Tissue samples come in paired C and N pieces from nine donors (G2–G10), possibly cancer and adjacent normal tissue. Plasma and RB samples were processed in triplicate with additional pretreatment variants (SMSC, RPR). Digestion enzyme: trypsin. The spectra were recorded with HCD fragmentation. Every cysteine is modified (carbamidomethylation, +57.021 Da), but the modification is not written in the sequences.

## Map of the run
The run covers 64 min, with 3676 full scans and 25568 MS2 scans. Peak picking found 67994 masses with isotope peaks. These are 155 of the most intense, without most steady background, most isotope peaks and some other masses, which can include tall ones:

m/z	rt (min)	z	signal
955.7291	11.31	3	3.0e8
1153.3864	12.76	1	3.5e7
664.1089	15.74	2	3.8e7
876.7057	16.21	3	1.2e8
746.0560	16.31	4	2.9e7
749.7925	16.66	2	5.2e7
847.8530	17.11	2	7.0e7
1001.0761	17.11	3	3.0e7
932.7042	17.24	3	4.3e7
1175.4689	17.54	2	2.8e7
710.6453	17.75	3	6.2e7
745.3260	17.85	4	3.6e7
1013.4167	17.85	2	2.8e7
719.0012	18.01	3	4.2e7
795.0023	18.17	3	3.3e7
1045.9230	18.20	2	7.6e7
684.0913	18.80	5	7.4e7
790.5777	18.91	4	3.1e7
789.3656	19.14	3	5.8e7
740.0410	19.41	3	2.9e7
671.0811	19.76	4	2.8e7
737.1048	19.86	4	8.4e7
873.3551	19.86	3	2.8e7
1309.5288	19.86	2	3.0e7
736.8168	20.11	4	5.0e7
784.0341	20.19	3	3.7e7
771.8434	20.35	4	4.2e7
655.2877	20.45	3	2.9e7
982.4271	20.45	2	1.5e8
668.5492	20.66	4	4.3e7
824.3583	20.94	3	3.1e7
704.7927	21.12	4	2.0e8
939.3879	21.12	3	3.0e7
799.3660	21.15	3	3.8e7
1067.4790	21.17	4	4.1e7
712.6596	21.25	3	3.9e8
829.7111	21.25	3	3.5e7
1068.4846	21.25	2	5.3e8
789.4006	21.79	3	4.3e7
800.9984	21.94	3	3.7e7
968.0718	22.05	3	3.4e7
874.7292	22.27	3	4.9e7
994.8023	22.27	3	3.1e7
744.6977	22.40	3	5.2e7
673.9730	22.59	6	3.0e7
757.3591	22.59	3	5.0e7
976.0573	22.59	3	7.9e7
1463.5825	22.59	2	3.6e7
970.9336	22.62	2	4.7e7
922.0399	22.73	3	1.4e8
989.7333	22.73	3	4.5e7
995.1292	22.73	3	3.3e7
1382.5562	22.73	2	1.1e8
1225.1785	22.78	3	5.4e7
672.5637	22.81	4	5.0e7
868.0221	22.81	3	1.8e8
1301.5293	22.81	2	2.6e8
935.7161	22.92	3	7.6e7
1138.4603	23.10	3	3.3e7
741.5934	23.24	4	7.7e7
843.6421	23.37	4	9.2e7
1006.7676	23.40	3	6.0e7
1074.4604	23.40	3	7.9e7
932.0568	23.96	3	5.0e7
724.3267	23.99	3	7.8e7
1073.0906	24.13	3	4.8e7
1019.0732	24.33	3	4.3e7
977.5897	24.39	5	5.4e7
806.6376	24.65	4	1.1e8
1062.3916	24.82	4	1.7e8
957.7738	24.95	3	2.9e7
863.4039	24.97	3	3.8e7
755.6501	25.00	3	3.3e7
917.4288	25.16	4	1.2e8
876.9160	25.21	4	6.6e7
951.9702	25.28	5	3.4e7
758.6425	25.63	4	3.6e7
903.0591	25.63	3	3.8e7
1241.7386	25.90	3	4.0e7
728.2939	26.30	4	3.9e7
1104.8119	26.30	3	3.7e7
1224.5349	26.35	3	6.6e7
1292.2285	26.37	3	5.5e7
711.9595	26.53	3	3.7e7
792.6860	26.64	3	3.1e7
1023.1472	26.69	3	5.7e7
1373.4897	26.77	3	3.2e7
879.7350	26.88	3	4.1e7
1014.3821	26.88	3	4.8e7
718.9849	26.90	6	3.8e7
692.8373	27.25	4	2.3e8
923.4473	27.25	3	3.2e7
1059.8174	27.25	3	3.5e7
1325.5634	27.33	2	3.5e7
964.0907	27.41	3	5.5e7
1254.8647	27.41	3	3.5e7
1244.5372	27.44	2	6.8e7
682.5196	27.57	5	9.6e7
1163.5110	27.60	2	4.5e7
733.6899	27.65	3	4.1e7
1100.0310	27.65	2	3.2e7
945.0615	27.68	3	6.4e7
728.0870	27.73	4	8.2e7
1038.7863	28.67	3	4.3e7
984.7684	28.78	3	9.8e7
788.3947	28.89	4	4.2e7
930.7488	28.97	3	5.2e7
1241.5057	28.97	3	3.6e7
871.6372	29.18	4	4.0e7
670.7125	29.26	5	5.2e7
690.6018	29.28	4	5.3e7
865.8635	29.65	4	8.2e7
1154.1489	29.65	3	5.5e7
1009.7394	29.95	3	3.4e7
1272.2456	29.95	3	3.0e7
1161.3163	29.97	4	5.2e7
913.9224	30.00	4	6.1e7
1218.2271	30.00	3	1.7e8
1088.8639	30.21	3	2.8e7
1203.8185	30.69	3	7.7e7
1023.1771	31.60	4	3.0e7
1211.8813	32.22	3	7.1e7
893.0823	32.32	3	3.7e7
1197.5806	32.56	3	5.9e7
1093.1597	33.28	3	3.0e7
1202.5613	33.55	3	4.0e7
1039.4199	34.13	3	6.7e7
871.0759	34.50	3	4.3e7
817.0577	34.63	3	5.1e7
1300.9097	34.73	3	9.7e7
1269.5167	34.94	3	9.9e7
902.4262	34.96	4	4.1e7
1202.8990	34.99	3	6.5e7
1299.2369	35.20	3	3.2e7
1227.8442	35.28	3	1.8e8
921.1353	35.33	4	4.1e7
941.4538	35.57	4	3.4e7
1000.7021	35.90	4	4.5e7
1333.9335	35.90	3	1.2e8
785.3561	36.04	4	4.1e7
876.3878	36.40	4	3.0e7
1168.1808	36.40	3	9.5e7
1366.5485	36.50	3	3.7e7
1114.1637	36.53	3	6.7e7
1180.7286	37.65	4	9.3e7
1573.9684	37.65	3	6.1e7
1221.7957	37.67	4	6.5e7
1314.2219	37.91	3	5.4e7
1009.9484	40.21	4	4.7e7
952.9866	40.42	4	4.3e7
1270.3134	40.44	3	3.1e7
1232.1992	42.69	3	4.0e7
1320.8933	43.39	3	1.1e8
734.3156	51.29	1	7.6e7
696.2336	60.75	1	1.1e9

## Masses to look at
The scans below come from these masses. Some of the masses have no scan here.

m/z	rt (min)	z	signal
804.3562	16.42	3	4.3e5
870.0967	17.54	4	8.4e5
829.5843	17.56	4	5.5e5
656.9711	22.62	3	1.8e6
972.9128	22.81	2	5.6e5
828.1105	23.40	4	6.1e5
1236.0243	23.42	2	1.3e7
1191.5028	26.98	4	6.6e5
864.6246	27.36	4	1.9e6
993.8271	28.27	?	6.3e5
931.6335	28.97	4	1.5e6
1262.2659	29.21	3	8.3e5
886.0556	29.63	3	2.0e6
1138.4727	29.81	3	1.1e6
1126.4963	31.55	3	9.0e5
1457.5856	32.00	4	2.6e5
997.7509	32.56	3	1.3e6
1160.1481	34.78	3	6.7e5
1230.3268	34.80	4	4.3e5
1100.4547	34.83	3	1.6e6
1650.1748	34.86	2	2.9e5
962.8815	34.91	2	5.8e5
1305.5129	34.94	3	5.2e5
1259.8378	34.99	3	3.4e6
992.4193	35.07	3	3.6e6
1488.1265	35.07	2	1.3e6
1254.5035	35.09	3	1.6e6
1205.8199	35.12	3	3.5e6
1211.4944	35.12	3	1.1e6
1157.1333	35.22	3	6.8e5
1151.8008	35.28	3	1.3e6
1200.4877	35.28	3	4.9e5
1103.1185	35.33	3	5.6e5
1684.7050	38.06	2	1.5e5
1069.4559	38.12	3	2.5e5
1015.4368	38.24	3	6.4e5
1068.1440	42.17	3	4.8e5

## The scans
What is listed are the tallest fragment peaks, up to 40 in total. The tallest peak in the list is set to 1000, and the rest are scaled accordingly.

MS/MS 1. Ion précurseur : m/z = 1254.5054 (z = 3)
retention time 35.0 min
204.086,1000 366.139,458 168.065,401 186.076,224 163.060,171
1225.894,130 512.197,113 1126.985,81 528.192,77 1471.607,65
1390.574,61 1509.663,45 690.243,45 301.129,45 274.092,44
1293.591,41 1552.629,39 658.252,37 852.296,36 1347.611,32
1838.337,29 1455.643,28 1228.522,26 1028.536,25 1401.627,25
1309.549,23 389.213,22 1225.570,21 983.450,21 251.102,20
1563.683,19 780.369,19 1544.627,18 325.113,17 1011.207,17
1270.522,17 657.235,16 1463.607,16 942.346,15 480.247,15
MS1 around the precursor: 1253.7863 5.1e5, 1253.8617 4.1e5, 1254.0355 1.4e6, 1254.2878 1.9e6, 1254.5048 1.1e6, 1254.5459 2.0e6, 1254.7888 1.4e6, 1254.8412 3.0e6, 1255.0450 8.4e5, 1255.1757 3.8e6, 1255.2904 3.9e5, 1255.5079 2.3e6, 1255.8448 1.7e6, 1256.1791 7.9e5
Leading candidate: not identified

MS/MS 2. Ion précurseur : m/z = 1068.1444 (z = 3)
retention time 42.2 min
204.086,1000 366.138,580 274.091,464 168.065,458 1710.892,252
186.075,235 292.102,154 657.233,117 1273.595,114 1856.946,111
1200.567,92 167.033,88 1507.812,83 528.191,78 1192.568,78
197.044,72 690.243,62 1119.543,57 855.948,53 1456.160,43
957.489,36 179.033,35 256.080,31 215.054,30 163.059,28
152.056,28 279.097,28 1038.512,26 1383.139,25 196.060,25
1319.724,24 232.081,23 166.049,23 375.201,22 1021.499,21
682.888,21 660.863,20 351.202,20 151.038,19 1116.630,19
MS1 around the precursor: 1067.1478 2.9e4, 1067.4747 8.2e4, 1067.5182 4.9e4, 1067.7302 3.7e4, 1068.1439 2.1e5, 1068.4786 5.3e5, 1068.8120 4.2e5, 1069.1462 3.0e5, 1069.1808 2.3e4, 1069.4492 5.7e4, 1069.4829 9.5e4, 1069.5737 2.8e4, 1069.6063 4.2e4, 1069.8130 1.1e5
Leading candidate: YDLPASINFILN(HexNAc3Hex4Fuc1NeuAc1)K, 90%
Identified fragments: 1116.63 y10+; 279.10 b2+; 1021.50 b9+; 168.07 HexNAc-2H2O oxonium; 186.08 HexNAc-H2O oxonium; 204.09 HexNAc oxonium; 274.09 NeuAc-H2O oxonium; 292.10 NeuAc oxonium; 366.14 HexHexNAc oxonium; 528.19 Hex2HexNAc oxonium; 657.23 HexHexNAcNeuAc oxonium; 855.95 Y1++; 957.49 Y2++; 1038.51 Y3++; 1119.54 Y4++; 1200.57 Y5++; 1507.81 Y0+; 1710.89 Y1+; 1856.95 Y1+Fuc+; 375.20 int. INF

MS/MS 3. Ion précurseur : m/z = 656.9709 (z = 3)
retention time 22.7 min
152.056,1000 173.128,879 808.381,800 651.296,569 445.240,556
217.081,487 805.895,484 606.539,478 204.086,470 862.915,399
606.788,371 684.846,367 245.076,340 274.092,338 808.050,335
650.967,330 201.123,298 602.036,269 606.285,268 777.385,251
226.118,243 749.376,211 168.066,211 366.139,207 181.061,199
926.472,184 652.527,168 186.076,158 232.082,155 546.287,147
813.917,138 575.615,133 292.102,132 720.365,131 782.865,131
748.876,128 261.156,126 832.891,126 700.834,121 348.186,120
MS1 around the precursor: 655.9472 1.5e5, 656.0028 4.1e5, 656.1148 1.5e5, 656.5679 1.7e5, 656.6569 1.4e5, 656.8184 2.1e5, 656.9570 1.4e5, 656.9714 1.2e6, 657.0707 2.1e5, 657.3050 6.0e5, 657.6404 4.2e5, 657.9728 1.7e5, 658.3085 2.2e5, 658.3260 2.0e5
Leading candidate: DENGGGAGGSGSHGTLGLPSGGK, 90%
Identified fragments: 261.16 y3+; 348.19 y4+; 445.24 y5+; 684.85 y16++; 720.37 y17++; 748.88 y18++; 777.39 y19++; 805.90 y20++; 862.92 y21++; 575.62 y21+++; 245.08 b2+; 217.08 a2+; 650.97 prec-H2O+++; 651.30 prec-NH3+++; 749.38 y18++ isotope

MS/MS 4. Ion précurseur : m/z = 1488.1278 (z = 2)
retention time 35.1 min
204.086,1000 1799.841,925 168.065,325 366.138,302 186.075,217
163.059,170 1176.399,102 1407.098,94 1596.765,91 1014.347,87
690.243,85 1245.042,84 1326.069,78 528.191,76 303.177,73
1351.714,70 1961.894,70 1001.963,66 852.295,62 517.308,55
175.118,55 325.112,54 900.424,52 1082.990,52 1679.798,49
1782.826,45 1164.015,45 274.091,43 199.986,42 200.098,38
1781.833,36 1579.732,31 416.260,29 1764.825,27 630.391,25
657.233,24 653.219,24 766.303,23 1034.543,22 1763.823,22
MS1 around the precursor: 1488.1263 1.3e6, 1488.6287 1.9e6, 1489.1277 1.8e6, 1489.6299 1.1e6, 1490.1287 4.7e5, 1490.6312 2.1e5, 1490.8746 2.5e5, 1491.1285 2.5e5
Leading candidate: DMSDGFISNLTIQR plus an N-glycan near 1378 Da; its composition is open, 90%
Identified fragments: 175.12 y1+; 303.18 y2+; 416.26 y3+; 517.31 y4+; 630.39 y5+; 653.22 b6+; 766.30 b7+; 168.07 HexNAc-2H2O oxonium; 186.08 HexNAc-H2O oxonium; 204.09 HexNAc oxonium; 366.14 HexHexNAc oxonium; 528.19 Hex2HexNAc oxonium; 900.42 Y1++; 1001.96 Y2++; 1082.99 Y3++; 1164.02 Y4++; 1245.04 Y5++; 1596.77 Y0+; 1799.84 Y1+

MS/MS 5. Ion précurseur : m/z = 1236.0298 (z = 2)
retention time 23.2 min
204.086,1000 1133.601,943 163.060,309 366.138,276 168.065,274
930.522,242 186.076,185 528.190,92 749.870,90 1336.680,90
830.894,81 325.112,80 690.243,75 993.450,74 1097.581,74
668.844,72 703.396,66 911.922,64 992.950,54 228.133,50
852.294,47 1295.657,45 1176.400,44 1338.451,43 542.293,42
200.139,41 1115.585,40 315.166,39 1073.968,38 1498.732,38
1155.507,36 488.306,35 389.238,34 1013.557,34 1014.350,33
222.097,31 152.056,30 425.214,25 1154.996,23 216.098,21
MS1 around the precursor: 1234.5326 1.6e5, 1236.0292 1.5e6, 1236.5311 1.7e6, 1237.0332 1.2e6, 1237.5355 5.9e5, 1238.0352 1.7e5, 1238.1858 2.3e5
Leading candidate: NISQVLEK plus an N-glycan near 1541 Da; its composition is open, 90%
Identified fragments: 389.24 y3+; 488.31 y4+; 703.40 y6+; 228.13 b2+; 315.17 b3+; 542.29 b5+; 425.21 b4-H2O+; 200.14 a2+; 168.07 HexNAc-2H2O oxonium; 186.08 HexNAc-H2O oxonium; 204.09 HexNAc oxonium; 366.14 HexHexNAc oxonium; 528.19 Hex2HexNAc oxonium; 668.84 Y2++; 749.87 Y3++; 830.89 Y4++; 911.92 Y5++; 930.52 Y0+; 1133.60 Y1+; 1336.68 Y2+; 1498.73 Y3+; 216.10 int. SQ

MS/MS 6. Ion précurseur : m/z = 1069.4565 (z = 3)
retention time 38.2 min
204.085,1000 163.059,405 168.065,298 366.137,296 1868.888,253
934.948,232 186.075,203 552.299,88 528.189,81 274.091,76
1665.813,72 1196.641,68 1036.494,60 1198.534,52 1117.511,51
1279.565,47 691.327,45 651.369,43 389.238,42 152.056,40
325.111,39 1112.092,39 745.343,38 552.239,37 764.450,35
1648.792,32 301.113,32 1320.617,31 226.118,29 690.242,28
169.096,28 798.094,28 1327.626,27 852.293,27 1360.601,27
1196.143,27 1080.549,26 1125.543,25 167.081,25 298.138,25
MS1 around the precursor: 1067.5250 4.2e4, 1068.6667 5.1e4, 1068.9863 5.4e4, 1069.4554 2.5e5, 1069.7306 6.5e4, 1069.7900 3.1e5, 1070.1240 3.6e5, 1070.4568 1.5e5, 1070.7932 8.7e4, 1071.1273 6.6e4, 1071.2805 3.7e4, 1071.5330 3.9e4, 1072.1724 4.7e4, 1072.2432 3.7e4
Leading candidate: DNATEEEILVYLEK carrying about 1541 Da of N-glycan of unsettled composition, 90%
Identified fragments: 389.24 y3+; 552.30 y4+; 651.37 y5+; 764.45 y6+; 301.11 b3+; 168.07 HexNAc-2H2O oxonium; 186.08 HexNAc-H2O oxonium; 204.09 HexNAc oxonium; 366.14 HexHexNAc oxonium; 528.19 Hex2HexNAc oxonium; 691.33 Y2+++; 745.34 Y3+++; 934.95 Y1++; 1036.49 Y2++; 1117.51 Y3++; 1198.53 Y4++; 1279.57 Y5++; 1665.81 Y0+; 1868.89 Y1+

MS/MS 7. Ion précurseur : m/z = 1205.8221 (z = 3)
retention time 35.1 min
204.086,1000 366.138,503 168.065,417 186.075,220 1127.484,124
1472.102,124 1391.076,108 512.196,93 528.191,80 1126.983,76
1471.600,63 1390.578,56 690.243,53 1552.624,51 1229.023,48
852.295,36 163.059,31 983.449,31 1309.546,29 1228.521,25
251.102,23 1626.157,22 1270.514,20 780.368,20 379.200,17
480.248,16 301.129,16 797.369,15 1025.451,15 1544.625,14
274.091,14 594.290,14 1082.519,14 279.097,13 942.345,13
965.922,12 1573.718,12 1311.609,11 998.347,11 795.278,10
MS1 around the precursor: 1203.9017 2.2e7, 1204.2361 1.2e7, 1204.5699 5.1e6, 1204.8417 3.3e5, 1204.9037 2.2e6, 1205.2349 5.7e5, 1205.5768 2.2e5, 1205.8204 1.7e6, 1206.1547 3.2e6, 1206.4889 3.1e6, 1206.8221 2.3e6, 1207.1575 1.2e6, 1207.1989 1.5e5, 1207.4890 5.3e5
Leading candidate: DYGSQEDFTQVWN(HexNAc3Hex5Fuc1)TTMK, 90%
Identified fragments: 379.20 y3+; 480.25 y4+; 594.29 y5+; 780.37 y6+; 279.10 b2+; 795.28 b7+; 942.35 b8+; 1270.51 b11+; 1552.62 b13-H2O+; 251.10 a2+; 168.07 HexNAc-2H2O oxonium; 186.08 HexNAc-H2O oxonium; 204.09 HexNAc oxonium; 366.14 HexHexNAc oxonium; 512.20 HexHexNAcFuc oxonium; 528.19 Hex2HexNAc oxonium; 1025.45 Y0++; 1126.98 Y1++; 1228.52 Y2++; 1309.55 Y3++; 1390.58 Y4++; 1471.60 Y5++; 301.13 int. WN; 1127.48 Y1++ isotope; 1229.02 Y2++ isotope; 1391.08 Y4++ isotope; 1472.10 Y5++ isotope

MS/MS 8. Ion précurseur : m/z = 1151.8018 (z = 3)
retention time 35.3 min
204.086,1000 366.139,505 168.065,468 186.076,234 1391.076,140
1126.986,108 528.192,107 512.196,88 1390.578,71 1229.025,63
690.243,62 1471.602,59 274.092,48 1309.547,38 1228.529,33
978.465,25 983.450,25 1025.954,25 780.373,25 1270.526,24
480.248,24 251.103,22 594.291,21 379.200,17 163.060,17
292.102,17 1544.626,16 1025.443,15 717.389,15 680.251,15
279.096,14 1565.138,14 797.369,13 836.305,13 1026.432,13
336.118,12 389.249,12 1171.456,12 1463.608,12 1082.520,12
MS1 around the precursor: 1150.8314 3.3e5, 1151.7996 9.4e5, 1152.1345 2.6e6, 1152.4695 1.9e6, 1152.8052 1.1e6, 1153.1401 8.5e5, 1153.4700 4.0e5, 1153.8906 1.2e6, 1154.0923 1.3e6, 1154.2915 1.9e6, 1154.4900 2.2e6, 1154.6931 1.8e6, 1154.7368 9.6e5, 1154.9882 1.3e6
Leading candidate: DYGSQEDFTQVWNTTMK, glycosylated (about 1404 Da of glycan, composition uncertain), 90%
Identified fragments: 379.20 y3+; 480.25 y4+; 594.29 y5+; 780.37 y6+; 279.10 b2+; 336.12 b3+; 680.25 b6+; 1171.46 b10+; 1270.53 b11+; 251.10 a2+; 168.07 HexNAc-2H2O oxonium; 186.08 HexNAc-H2O oxonium; 204.09 HexNAc oxonium; 366.14 HexHexNAc oxonium; 512.20 HexHexNAcFuc oxonium; 528.19 Hex2HexNAc oxonium; 1025.44 Y0++; 1126.99 Y1++; 1228.53 Y2++; 1309.55 Y3++; 1390.58 Y4++; 1471.60 Y5++; 1229.03 Y2++ isotope; 1391.08 Y4++ isotope

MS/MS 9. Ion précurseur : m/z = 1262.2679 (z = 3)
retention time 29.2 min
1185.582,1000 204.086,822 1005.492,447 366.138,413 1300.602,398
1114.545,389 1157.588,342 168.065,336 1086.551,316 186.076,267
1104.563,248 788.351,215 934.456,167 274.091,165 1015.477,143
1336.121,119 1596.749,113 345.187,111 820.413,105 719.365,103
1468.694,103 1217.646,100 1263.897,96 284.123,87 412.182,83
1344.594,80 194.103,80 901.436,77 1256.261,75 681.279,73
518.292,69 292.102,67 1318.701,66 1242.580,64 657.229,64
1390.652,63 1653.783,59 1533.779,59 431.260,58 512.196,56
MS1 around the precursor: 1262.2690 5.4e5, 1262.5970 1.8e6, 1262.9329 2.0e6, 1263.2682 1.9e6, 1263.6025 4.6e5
Leading candidate: STRPGSSDINVAPGEQGPDQEETNTLVANTSNSNGLK, 99%
Identified fragments: 431.26 y4+; 518.29 y5+; 719.37 y7+; 820.41 y8+; 934.46 y9+; 1005.49 y10+; 1104.56 y11+; 1217.65 y12+; 1318.70 y13+; 1533.78 y15+; 1300.60 y25++; 1336.12 y26++; 345.19 b3+; 788.35 b8+; 901.44 b9+; 1015.48 b10+; 1114.55 b11+; 1185.58 b12+; 1468.69 b15+; 1596.75 b16+; 1653.78 b17+; 1390.65 b27++; 1086.55 y11-H2O+; 1157.59 a12+; 1256.26 prec-H2O+++; 284.12 int. PGE; 412.18 int. PGEQ

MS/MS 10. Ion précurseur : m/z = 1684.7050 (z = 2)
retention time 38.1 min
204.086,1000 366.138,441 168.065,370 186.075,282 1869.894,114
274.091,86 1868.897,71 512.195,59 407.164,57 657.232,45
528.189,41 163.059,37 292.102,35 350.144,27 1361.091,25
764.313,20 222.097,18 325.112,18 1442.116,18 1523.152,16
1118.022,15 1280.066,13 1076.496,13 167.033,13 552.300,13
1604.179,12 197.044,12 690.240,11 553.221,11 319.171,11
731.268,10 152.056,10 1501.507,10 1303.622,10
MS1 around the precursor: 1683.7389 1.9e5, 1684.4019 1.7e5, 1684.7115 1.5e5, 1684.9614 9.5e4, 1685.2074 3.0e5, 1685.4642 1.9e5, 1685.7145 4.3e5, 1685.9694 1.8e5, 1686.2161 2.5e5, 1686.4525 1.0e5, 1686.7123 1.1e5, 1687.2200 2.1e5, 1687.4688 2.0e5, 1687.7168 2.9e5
Leading candidate: no confident match

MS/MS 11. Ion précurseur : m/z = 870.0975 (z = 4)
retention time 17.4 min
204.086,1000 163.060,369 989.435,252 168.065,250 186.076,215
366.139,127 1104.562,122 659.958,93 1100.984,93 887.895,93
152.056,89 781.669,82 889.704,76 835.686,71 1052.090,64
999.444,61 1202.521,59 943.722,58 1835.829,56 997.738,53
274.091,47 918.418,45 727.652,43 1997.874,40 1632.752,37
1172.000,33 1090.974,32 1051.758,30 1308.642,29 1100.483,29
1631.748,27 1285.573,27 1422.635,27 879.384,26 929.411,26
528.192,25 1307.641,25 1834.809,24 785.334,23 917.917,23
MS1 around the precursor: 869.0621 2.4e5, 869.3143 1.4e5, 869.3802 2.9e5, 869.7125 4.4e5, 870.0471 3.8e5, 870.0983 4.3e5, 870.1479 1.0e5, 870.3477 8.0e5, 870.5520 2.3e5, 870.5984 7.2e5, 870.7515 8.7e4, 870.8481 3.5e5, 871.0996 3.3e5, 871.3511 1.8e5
Leading candidate: NHTHGACLVECPSHR plus an N-glycan near 1703 Da; its composition is open, 90%
Identified fragments: 785.33 y6+; 1285.57 y11+; 1422.64 y12+; 168.07 HexNAc-2H2O oxonium; 186.08 HexNAc-H2O oxonium; 204.09 HexNAc oxonium; 366.14 HexHexNAc oxonium; 528.19 Hex2HexNAc oxonium; 659.96 Y1+++; 727.65 Y2+++; 781.67 Y3+++; 835.69 Y4+++; 887.90 Y0++; 889.70 Y5+++; 989.44 Y1++; 1090.97 Y2++; 1172.00 Y3++

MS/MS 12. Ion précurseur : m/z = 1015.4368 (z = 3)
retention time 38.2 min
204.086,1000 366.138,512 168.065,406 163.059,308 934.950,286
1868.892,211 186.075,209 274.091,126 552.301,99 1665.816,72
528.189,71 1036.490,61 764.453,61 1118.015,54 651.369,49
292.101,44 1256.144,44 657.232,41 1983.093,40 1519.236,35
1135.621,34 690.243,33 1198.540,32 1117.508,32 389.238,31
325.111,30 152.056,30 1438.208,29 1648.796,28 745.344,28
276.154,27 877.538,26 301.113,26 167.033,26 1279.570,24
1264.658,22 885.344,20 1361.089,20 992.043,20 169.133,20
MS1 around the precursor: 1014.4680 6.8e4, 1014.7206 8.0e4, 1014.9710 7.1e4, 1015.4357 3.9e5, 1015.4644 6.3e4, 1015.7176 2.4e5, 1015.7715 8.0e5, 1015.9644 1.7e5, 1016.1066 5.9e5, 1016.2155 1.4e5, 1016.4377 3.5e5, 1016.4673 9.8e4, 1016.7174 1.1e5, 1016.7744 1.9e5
Leading candidate: DNATEEEILVYLEK plus an N-glycan near 1378 Da; its composition is open, 90%
Identified fragments: 276.15 y2+; 389.24 y3+; 552.30 y4+; 651.37 y5+; 764.45 y6+; 877.54 y7+; 1135.62 y9+; 1264.66 y10+; 301.11 b3+; 885.34 b8-NH3+; 168.07 HexNAc-2H2O oxonium; 186.08 HexNAc-H2O oxonium; 204.09 HexNAc oxonium; 366.14 HexHexNAc oxonium; 528.19 Hex2HexNAc oxonium; 745.34 Y3+++; 934.95 Y1++; 1036.49 Y2++; 1117.51 Y3++; 1198.54 Y4++; 1279.57 Y5++; 1665.82 Y0+; 1868.89 Y1+; 1118.02 Y3++ isotope

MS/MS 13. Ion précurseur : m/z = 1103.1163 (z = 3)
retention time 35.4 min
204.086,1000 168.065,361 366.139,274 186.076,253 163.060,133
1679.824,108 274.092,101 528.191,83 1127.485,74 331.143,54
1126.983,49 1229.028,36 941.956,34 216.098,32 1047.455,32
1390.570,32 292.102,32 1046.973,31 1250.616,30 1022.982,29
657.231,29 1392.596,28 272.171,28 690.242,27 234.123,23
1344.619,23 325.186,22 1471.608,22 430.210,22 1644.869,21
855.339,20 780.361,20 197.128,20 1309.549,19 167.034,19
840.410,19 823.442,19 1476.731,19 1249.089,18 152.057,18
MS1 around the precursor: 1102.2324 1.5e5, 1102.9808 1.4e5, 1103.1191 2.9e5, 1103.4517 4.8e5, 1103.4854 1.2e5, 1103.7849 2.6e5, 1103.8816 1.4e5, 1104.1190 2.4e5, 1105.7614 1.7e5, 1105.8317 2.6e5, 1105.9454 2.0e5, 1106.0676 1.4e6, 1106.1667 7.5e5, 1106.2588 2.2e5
Leading candidate: no peptide assigned

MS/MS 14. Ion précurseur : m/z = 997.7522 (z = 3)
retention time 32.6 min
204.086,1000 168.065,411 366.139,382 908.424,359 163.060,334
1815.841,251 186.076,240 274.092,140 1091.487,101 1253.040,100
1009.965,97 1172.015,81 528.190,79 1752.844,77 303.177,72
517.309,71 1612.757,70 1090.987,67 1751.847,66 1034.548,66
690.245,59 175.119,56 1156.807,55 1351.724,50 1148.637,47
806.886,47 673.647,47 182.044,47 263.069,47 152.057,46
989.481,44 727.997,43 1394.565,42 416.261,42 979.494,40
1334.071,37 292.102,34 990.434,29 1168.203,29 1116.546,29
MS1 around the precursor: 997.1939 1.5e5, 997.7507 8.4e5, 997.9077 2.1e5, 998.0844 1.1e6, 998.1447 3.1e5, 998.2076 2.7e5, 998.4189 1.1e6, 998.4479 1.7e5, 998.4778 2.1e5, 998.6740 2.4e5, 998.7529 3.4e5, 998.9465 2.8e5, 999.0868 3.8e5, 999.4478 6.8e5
Leading candidate: DM(ox)SDGFISNLTIQR with an N-glycan of about 1378 Da, composition not settled, 90%
Identified fragments: 175.12 y1+; 303.18 y2+; 416.26 y3+; 517.31 y4+; 1148.64 y10+; 263.07 b2+; 168.07 HexNAc-2H2O oxonium; 186.08 HexNAc-H2O oxonium; 204.09 HexNAc oxonium; 366.14 HexHexNAc oxonium; 528.19 Hex2HexNAc oxonium; 673.65 Y2+++; 806.89 Y0++; 908.42 Y1++; 1009.97 Y2++; 1090.99 Y3++; 1172.02 Y4++; 1253.04 Y5++; 1612.76 Y0+; 1815.84 Y1+; 1091.49 Y3++ isotope

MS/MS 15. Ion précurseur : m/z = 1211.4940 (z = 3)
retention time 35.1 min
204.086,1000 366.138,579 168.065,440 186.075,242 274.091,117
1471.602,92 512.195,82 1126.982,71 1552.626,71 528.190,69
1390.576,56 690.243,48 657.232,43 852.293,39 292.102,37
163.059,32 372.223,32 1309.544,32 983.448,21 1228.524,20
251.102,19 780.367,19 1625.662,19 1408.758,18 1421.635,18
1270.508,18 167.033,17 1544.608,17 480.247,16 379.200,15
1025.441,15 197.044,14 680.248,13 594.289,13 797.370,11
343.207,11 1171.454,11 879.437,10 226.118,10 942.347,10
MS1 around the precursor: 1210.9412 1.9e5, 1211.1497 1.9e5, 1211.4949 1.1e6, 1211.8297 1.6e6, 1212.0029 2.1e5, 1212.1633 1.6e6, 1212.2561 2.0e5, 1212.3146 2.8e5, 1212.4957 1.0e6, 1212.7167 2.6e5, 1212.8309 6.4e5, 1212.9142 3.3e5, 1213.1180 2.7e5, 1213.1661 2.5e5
Leading candidate: DYGSQEDFTQVWNTTMK carrying about 1582 Da of N-glycan of unsettled composition, taking the precursor as the M+1 isotope peak, 90%
Identified fragments: 379.20 y3+; 480.25 y4+; 594.29 y5+; 780.37 y6+; 879.44 y7+; 680.25 b6+; 942.35 b8+; 1171.45 b10+; 1270.51 b11+; 1552.63 b13-H2O+; 251.10 a2+; 168.07 HexNAc-2H2O oxonium; 186.08 HexNAc-H2O oxonium; 204.09 HexNAc oxonium; 366.14 HexHexNAc oxonium; 528.19 Hex2HexNAc oxonium; 1025.44 Y0++; 1126.98 Y1++; 1228.52 Y2++; 1309.54 Y3++; 1390.58 Y4++; 1471.60 Y5++

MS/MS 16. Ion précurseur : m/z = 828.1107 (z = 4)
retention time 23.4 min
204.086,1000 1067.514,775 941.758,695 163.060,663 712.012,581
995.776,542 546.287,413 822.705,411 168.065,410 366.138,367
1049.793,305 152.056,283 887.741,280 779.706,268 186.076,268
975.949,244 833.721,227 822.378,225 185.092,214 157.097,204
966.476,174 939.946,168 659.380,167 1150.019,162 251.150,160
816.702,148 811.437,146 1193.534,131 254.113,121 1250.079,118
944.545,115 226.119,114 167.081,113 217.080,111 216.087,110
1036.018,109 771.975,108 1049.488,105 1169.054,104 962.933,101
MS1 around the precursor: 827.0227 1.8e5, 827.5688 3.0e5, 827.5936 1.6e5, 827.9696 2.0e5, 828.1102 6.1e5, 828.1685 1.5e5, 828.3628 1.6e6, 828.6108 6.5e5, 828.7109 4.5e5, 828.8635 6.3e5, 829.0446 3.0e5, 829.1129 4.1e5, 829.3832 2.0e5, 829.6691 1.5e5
Leading candidate: no peptide assigned

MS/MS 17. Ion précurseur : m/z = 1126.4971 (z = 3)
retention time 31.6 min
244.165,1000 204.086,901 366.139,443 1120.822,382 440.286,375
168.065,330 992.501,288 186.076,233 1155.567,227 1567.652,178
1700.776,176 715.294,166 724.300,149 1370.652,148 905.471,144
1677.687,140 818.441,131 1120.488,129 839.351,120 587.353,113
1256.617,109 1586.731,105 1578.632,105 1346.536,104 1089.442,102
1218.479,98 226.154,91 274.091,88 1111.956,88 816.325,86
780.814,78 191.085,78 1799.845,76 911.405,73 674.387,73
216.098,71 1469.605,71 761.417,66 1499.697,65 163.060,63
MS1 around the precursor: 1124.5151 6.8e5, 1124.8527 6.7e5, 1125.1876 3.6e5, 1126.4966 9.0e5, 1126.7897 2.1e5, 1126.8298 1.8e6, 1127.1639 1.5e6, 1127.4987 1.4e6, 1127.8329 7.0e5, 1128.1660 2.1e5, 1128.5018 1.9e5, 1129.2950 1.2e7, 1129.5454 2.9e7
Leading candidate: SMNTASHSLCEQTMVNSENTYSSGSSFPVPK, 99%
Identified fragments: 244.17 y2+; 440.29 y4+; 587.35 y5+; 674.39 y6+; 761.42 y7+; 818.44 y8+; 905.47 y9+; 992.50 y10+; 1155.57 y11+; 1256.62 y12+; 1370.65 y13+; 1499.70 y14+; 1586.73 y15+; 1700.78 y16+; 1799.85 y17+; 816.33 b8+; 1089.44 b10+; 1218.48 b11+; 1346.54 b12+; 724.30 b13++; 1578.63 b14+; 1677.69 b15+; 839.35 b15++; 1111.96 b20++; 1469.61 b27++; 1567.65 b29++; 226.15 y2-H2O+; 911.41 b9-H2O+; 715.29 b13-H2O++; 780.81 b14-H2O++; 191.09 a2+; 1120.49 prec-H2O+++; 1120.82 prec-NH3+++; 216.10 int. NT

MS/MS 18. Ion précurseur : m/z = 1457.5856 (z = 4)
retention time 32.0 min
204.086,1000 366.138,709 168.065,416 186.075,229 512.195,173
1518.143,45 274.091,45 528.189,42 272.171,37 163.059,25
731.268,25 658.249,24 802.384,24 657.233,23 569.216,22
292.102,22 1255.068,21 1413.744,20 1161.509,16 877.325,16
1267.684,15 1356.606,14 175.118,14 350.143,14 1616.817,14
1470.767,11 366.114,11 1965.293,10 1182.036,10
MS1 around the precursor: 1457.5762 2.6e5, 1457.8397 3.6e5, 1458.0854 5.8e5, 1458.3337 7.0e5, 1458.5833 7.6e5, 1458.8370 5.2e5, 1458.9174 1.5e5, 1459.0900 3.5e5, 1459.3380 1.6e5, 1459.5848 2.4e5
Leading candidate: no peptide assigned

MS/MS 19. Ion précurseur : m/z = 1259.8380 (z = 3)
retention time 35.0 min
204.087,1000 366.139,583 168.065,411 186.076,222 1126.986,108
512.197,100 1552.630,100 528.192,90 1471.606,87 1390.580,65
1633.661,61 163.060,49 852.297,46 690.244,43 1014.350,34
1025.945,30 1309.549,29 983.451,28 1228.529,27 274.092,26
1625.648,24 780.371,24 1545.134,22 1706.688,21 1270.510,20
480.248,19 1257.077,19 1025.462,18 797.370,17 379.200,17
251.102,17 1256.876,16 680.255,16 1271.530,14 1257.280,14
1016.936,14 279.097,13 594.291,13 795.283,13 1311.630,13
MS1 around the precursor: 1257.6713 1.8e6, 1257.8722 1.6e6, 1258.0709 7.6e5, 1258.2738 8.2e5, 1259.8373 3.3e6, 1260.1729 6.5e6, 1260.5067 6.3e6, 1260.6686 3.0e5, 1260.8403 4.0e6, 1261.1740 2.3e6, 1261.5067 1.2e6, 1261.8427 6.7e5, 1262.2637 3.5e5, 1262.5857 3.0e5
Leading candidate: DYGSQEDFTQVWNTTMK with an N-glycan of about 1728 Da, composition not settled, 90%
Identified fragments: 379.20 y3+; 480.25 y4+; 594.29 y5+; 780.37 y6+; 279.10 b2+; 680.26 b6+; 795.28 b7+; 1270.51 b11+; 1552.63 b13-H2O+; 251.10 a2+; 168.07 HexNAc-2H2O oxonium; 186.08 HexNAc-H2O oxonium; 204.09 HexNAc oxonium; 366.14 HexHexNAc oxonium; 512.20 HexHexNAcFuc oxonium; 528.19 Hex2HexNAc oxonium; 1126.99 Y1++; 1228.53 Y2++; 1309.55 Y3++; 1390.58 Y4++; 1471.61 Y5++

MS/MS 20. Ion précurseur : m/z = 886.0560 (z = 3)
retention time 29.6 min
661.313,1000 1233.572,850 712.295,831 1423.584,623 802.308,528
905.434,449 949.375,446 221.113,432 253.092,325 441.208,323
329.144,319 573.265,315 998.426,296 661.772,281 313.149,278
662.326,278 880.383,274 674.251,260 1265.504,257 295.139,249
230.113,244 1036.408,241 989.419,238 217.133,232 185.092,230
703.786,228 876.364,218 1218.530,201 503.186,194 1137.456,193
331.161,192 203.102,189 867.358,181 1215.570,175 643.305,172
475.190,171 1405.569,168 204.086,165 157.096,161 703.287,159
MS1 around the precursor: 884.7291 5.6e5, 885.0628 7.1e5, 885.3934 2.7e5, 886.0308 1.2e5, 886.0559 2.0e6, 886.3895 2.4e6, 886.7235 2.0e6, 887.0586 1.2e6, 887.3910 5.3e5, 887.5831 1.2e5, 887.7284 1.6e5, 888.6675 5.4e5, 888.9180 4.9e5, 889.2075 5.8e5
Leading candidate: HDSYGNQFSTQGTPSGSPFPSQQTT, 99%
Identified fragments: 221.11 y2+; 661.31 y6+; 905.43 y8+; 1233.57 y12+; 253.09 b2+; 503.19 b4+; 674.25 b6+; 802.31 b7+; 949.38 b8+; 475.19 b8++; 1036.41 b9+; 1137.46 b10+; 1265.50 b11+; 661.77 b12++; 1423.58 b13+; 712.30 b13++; 876.36 b17++; 998.43 b19++; 1218.53 b23++; 203.10 y2-H2O+; 331.16 y3-H2O+; 643.31 y6-H2O+; 1215.57 y12-H2O+; 1405.57 b13-H2O+; 703.29 b13-H2O++; 703.79 b13-NH3++; 867.36 b17-H2O++; 989.42 b19-H2O++; 880.38 prec-NH3+++; 157.10 int. PS-CO; 185.09 int. PS; 230.11 int. TQ; 295.14 int. PSQ-H2O; 313.15 int. PSQ; 329.14 int. PSGS; 441.21 int. PSQQ; 573.27 int. PSGSPF

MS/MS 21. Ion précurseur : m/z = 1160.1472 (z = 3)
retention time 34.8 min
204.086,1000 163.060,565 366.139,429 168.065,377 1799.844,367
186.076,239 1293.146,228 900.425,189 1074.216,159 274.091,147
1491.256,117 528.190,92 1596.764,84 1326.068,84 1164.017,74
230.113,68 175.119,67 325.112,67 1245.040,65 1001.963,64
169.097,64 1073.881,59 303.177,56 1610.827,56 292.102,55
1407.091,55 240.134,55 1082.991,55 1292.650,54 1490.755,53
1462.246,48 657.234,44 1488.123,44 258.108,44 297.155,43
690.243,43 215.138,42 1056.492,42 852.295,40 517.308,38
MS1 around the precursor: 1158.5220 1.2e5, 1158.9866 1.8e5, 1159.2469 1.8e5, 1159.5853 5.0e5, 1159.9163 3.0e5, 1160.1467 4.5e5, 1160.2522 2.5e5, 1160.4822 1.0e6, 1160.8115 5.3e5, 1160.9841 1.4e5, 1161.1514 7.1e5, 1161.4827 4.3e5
Leading candidate: DMSDGFISNLTIQR, glycosylated (about 1882 Da of glycan, composition uncertain), 90%
Identified fragments: 175.12 y1+; 303.18 y2+; 517.31 y4+; 168.07 HexNAc-2H2O oxonium; 186.08 HexNAc-H2O oxonium; 204.09 HexNAc oxonium; 274.09 NeuAc-H2O oxonium; 292.10 NeuAc oxonium; 366.14 HexHexNAc oxonium; 528.19 Hex2HexNAc oxonium; 657.23 HexHexNAcNeuAc oxonium; 900.43 Y1++; 1001.96 Y2++; 1082.99 Y3++; 1164.02 Y4++; 1245.04 Y5++; 1596.76 Y0+; 1799.84 Y1+; 215.14 int. LT

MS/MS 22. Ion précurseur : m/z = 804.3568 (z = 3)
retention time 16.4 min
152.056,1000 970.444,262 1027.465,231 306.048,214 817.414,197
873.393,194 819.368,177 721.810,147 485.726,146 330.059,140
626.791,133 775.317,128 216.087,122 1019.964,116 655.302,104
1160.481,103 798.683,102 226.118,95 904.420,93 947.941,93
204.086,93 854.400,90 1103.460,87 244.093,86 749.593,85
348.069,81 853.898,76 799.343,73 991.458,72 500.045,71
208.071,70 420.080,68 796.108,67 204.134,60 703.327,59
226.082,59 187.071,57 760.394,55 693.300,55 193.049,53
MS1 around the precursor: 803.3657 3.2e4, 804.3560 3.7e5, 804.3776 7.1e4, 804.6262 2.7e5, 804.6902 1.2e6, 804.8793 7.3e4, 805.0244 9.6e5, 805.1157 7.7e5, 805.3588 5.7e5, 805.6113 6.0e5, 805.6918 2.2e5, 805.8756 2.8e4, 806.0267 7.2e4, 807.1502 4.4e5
Leading candidate: AGDEGSSTTGGSSEENKGPSGSAVSR, 90%
Identified fragments: 760.39 y8+; 817.41 y9+; 853.90 y18++; 904.42 y19++; 947.94 y20++; 991.46 y21++; 1019.96 y22++; 244.09 b3+; 226.08 b3-H2O+; 798.68 prec-NH3+++; 854.40 y18++ isotope

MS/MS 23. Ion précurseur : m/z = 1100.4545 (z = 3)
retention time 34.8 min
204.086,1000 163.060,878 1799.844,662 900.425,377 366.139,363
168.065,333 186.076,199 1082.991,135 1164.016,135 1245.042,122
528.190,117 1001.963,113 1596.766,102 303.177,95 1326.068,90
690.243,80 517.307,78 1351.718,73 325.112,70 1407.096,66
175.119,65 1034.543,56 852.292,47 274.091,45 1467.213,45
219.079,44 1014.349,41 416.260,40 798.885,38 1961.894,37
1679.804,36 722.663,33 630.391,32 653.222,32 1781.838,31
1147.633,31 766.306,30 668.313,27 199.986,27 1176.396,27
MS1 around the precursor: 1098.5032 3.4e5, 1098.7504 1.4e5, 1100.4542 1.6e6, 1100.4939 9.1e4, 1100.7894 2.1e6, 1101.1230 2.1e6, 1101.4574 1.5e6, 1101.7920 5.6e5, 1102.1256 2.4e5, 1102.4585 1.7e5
Leading candidate: DMSDGFISNLTIQR, glycosylated (about 1703 Da of glycan, composition uncertain), 90%
Identified fragments: 175.12 y1+; 303.18 y2+; 416.26 y3+; 517.31 y4+; 630.39 y5+; 653.22 b6+; 766.31 b7+; 219.08 a2+; 168.07 HexNAc-2H2O oxonium; 186.08 HexNAc-H2O oxonium; 204.09 HexNAc oxonium; 366.14 HexHexNAc oxonium; 528.19 Hex2HexNAc oxonium; 668.31 Y2+++; 798.89 Y0++; 900.43 Y1++; 1001.96 Y2++; 1082.99 Y3++; 1164.02 Y4++; 1245.04 Y5++; 1596.77 Y0+; 1799.84 Y1+

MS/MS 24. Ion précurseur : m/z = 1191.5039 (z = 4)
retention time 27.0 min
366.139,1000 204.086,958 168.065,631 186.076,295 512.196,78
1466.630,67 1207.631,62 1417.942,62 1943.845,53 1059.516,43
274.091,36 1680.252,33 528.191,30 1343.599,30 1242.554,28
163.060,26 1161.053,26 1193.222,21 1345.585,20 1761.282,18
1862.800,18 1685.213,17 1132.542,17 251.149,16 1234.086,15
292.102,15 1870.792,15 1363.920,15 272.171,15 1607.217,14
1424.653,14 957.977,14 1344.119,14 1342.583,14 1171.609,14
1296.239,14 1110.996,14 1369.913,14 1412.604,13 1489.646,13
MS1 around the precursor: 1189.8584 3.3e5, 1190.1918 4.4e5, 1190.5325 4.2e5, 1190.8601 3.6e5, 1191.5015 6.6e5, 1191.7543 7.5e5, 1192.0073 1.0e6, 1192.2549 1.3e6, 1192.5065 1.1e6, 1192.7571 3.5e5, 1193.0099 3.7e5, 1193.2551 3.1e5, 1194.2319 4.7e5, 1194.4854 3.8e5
Leading candidate: unidentified

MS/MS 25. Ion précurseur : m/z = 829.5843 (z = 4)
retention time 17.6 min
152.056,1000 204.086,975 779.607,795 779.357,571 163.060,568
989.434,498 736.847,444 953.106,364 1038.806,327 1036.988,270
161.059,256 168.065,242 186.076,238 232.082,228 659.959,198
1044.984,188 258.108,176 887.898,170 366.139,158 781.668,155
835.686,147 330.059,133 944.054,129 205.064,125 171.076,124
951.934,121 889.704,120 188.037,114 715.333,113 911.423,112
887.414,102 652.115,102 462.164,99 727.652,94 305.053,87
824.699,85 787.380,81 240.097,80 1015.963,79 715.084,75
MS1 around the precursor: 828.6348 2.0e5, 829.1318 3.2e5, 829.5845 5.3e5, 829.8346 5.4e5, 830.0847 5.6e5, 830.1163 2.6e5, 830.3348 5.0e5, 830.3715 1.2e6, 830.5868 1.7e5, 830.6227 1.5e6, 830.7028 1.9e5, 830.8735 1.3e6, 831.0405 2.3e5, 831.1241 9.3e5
Leading candidate: no peptide assigned

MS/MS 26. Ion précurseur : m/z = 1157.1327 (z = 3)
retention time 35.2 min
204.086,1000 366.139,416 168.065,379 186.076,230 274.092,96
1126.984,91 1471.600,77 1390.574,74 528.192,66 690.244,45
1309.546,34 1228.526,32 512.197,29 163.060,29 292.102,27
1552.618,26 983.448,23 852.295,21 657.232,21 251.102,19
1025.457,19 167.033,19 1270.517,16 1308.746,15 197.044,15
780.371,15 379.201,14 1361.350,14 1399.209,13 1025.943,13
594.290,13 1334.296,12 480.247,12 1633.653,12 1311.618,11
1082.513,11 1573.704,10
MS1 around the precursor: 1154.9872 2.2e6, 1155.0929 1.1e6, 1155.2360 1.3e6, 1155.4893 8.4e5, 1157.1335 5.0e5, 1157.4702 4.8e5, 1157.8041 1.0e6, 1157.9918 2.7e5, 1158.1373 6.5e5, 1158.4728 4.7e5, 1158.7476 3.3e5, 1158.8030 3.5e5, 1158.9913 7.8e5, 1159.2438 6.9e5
Leading candidate: DYGSQEDFTQVWNTTMK, glycosylated (about 1419 Da of glycan, composition uncertain), 90%
Identified fragments: 379.20 y3+; 480.25 y4+; 594.29 y5+; 780.37 y6+; 1270.52 b11+; 1552.62 b13-H2O+; 251.10 a2+; 168.07 HexNAc-2H2O oxonium; 186.08 HexNAc-H2O oxonium; 204.09 HexNAc oxonium; 366.14 HexHexNAc oxonium; 528.19 Hex2HexNAc oxonium; 1126.98 Y1++; 1228.53 Y2++; 1309.55 Y3++; 1390.57 Y4++; 1471.60 Y5++

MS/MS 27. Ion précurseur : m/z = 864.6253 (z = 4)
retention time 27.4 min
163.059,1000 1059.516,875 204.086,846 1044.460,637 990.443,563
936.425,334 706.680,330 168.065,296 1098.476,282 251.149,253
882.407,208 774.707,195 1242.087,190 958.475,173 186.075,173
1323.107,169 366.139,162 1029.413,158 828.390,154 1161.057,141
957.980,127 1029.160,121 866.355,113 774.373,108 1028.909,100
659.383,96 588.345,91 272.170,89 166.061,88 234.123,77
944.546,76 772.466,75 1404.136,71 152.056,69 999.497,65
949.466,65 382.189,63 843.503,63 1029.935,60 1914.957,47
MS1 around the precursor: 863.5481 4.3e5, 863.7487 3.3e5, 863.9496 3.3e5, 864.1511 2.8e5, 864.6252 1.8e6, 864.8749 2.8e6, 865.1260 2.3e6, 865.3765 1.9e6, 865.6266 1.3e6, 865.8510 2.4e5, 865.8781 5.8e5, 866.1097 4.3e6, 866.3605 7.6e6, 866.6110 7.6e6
Leading candidate: IHMDCSN(HexNAc2Hex7)LTALATSKPR, 90%
Identified fragments: 272.17 y2+; 588.35 y5+; 659.38 y6+; 772.47 y7+; 843.50 y8+; 944.55 y9+; 251.15 b2+; 382.19 b3+; 168.07 HexNAc-2H2O oxonium; 186.08 HexNAc-H2O oxonium; 204.09 HexNAc oxonium; 366.14 HexHexNAc oxonium; 706.68 Y1+++; 774.37 Y2+++; 828.39 Y3+++; 882.41 Y4+++; 936.43 Y5+++; 957.98 Y0++; 1059.52 Y1++; 1161.06 Y2++; 1242.09 Y3++; 1323.11 Y4++; 1404.14 Y5++; 1914.96 Y0+; 774.71 Y2+++ isotope; 958.48 Y0++ isotope

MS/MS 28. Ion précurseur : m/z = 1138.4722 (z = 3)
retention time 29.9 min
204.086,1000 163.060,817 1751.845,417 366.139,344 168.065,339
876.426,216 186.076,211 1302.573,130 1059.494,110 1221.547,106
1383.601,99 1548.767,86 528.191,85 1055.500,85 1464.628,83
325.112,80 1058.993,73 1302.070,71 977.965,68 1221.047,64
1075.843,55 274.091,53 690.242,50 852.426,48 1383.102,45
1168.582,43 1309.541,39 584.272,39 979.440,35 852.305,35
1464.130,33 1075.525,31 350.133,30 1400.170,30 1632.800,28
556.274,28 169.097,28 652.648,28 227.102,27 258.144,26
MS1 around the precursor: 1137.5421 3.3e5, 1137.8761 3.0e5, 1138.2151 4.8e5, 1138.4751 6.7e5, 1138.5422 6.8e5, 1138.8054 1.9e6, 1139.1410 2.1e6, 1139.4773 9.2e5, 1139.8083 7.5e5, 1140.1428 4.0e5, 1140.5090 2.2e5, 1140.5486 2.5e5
Leading candidate: GISYYIGAQSNFTK carrying about 1865 Da of N-glycan of unsettled composition, 90%
Identified fragments: 852.43 y8+; 258.14 b3+; 584.27 b5+; 556.27 y10-NH3++; 168.07 HexNAc-2H2O oxonium; 186.08 HexNAc-H2O oxonium; 204.09 HexNAc oxonium; 366.14 HexHexNAc oxonium; 528.19 Hex2HexNAc oxonium; 876.43 Y1++; 977.97 Y2++; 1058.99 Y3++; 1221.05 Y5++; 1548.77 Y0+; 1751.85 Y1+; 1059.49 Y3++ isotope; 1221.55 Y5++ isotope

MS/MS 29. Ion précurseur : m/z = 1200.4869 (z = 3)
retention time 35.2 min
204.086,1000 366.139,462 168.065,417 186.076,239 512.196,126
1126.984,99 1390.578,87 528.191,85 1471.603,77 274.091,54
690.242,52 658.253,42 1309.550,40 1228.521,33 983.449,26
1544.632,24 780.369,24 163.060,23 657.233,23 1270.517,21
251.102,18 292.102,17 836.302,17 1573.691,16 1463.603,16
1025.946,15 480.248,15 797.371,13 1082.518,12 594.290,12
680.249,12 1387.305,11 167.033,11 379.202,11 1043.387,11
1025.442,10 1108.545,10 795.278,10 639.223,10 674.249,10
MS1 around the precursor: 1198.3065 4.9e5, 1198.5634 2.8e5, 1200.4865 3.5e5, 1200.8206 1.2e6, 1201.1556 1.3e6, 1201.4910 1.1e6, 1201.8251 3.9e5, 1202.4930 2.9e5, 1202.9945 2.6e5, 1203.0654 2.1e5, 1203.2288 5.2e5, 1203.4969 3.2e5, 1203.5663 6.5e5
Leading candidate: DYGSQEDFTQVWNTTMK with an N-glycan of about 1550 Da, composition not settled, 90%
Identified fragments: 379.20 y3+; 480.25 y4+; 594.29 y5+; 780.37 y6+; 1108.55 y9+; 680.25 b6+; 795.28 b7+; 1043.39 b9+; 1270.52 b11+; 251.10 a2+; 168.07 HexNAc-2H2O oxonium; 186.08 HexNAc-H2O oxonium; 204.09 HexNAc oxonium; 366.14 HexHexNAc oxonium; 512.20 HexHexNAcFuc oxonium; 528.19 Hex2HexNAc oxonium; 1025.44 Y0++; 1126.98 Y1++; 1228.52 Y2++; 1309.55 Y3++; 1390.58 Y4++; 1471.60 Y5++; 1025.95 Y0++ isotope

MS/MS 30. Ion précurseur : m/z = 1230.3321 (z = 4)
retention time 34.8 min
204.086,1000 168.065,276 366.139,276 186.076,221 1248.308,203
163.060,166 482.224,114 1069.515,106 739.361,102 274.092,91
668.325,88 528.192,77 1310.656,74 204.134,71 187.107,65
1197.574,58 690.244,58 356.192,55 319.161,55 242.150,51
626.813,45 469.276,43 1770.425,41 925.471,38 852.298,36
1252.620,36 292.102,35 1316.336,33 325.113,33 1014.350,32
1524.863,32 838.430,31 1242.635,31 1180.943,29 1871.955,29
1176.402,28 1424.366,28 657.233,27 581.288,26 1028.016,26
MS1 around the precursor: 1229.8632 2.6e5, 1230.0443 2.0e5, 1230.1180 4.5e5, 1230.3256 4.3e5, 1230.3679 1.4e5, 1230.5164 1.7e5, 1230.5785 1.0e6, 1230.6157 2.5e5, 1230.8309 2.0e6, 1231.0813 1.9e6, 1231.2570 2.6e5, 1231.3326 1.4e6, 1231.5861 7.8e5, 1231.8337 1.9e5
Leading candidate: IQNILSEKPTVTTVYANNGSVLQGSSVASVYDGK with an N-glycan of about 1378 Da, composition not settled, 90%
Identified fragments: 204.13 y2+; 319.16 y3+; 482.22 y4+; 581.29 y5+; 668.33 y6+; 739.36 y7+; 838.43 y8+; 1069.52 y11+; 1197.57 y12+; 1310.66 y13+; 242.15 b2+; 356.19 b3+; 469.28 b4+; 1524.86 b14+; 187.11 y2-NH3+; 168.07 HexNAc-2H2O oxonium; 186.08 HexNAc-H2O oxonium; 204.09 HexNAc oxonium; 366.14 HexHexNAc oxonium; 528.19 Hex2HexNAc oxonium; 1248.31 Y1+++; 1770.43 Y0++; 1871.96 Y1++

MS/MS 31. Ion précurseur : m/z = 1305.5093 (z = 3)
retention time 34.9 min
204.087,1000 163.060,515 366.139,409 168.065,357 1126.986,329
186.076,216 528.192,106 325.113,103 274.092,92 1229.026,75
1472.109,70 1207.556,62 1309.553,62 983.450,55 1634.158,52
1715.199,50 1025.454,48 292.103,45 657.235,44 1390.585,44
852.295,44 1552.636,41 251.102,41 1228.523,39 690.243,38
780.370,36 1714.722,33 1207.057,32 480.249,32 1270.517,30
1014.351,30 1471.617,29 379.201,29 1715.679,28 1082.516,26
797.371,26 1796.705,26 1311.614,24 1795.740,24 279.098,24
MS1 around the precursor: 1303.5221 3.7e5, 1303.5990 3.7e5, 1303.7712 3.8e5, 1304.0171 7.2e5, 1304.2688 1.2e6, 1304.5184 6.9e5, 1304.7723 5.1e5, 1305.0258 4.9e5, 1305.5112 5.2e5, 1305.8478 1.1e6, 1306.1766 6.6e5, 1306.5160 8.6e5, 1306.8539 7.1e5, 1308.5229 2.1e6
Leading candidate: DYGSQEDFTQVWNTTMK carrying about 1865 Da of N-glycan of unsettled composition, 90%
Identified fragments: 379.20 y3+; 480.25 y4+; 780.37 y6+; 279.10 b2+; 1270.52 b11+; 1552.64 b13-H2O+; 251.10 a2+; 168.07 HexNAc-2H2O oxonium; 186.08 HexNAc-H2O oxonium; 204.09 HexNAc oxonium; 366.14 HexHexNAc oxonium; 528.19 Hex2HexNAc oxonium; 1025.45 Y0++; 1126.99 Y1++; 1228.52 Y2++; 1309.55 Y3++; 1390.59 Y4++; 1471.62 Y5++; 1229.03 Y2++ isotope; 1472.11 Y5++ isotope

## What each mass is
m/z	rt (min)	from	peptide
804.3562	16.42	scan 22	AGDEGSSTTGGSSEENKGPSGSAVSR
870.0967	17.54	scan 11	NHTHGACLVECPSHR with an N-glycan of about 1703 Da, composition not settled
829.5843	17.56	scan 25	unknown
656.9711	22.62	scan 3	DENGGGAGGSGSHGTLGLPSGGK
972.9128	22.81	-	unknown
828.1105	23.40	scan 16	unknown
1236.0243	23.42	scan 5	NISQVLEK carrying about 1541 Da of N-glycan of unsettled composition
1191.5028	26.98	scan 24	unknown
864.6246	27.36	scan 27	IHMDCSN(HexNAc2Hex7)LTALATSKPR
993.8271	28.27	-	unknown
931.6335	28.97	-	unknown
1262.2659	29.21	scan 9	STRPGSSDINVAPGEQGPDQEETNTLVANTSNSNGLK
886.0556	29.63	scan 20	HDSYGNQFSTQGTPSGSPFPSQQTT
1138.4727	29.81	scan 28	GISYYIGAQSNFTK with an N-glycan of about 1865 Da, composition not settled
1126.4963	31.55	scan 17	SMNTASHSLCEQTMVNSENTYSSGSSFPVPK
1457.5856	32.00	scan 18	unknown
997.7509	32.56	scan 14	DM(ox)SDGFISNLTIQR plus an N-glycan near 1378 Da; its composition is open
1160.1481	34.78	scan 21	DMSDGFISNLTIQR carrying about 1882 Da of N-glycan of unsettled composition
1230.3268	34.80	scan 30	IQNILSEKPTVTTVYANNGSVLQGSSVASVYDGK carrying about 1378 Da of N-glycan of unsettled composition
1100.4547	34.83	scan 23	DMSDGFISNLTIQR with an N-glycan of about 1703 Da, composition not settled
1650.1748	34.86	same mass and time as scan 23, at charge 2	DMSDGFISNLTIQR plus an N-glycan near 1703 Da; its composition is open
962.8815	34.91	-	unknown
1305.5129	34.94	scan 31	DYGSQEDFTQVWNTTMK carrying about 1865 Da of N-glycan of unsettled composition
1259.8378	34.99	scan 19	DYGSQEDFTQVWNTTMK, glycosylated (about 1728 Da of glycan, composition uncertain)
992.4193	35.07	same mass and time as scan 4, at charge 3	DMSDGFISNLTIQR with an N-glycan of about 1378 Da, composition not settled
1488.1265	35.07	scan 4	DMSDGFISNLTIQR plus an N-glycan near 1378 Da; its composition is open
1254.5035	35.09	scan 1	unknown
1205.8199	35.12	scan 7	DYGSQEDFTQVWN(HexNAc3Hex5Fuc1)TTMK
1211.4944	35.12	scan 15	DYGSQEDFTQVWNTTMK, glycosylated (about 1582 Da of glycan, composition uncertain), taking the precursor as the M+1 isotope peak
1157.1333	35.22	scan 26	DYGSQEDFTQVWNTTMK, glycosylated (about 1419 Da of glycan, composition uncertain)
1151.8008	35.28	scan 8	DYGSQEDFTQVWNTTMK, glycosylated (about 1404 Da of glycan, composition uncertain)
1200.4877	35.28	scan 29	DYGSQEDFTQVWNTTMK plus an N-glycan near 1550 Da; its composition is open
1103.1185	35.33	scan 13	unknown
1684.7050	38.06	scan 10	unknown
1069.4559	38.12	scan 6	DNATEEEILVYLEK with an N-glycan of about 1541 Da, composition not settled
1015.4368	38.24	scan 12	DNATEEEILVYLEK carrying about 1378 Da of N-glycan of unsettled composition
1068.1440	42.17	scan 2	YDLPASINFILN(HexNAc3Hex4Fuc1NeuAc1)K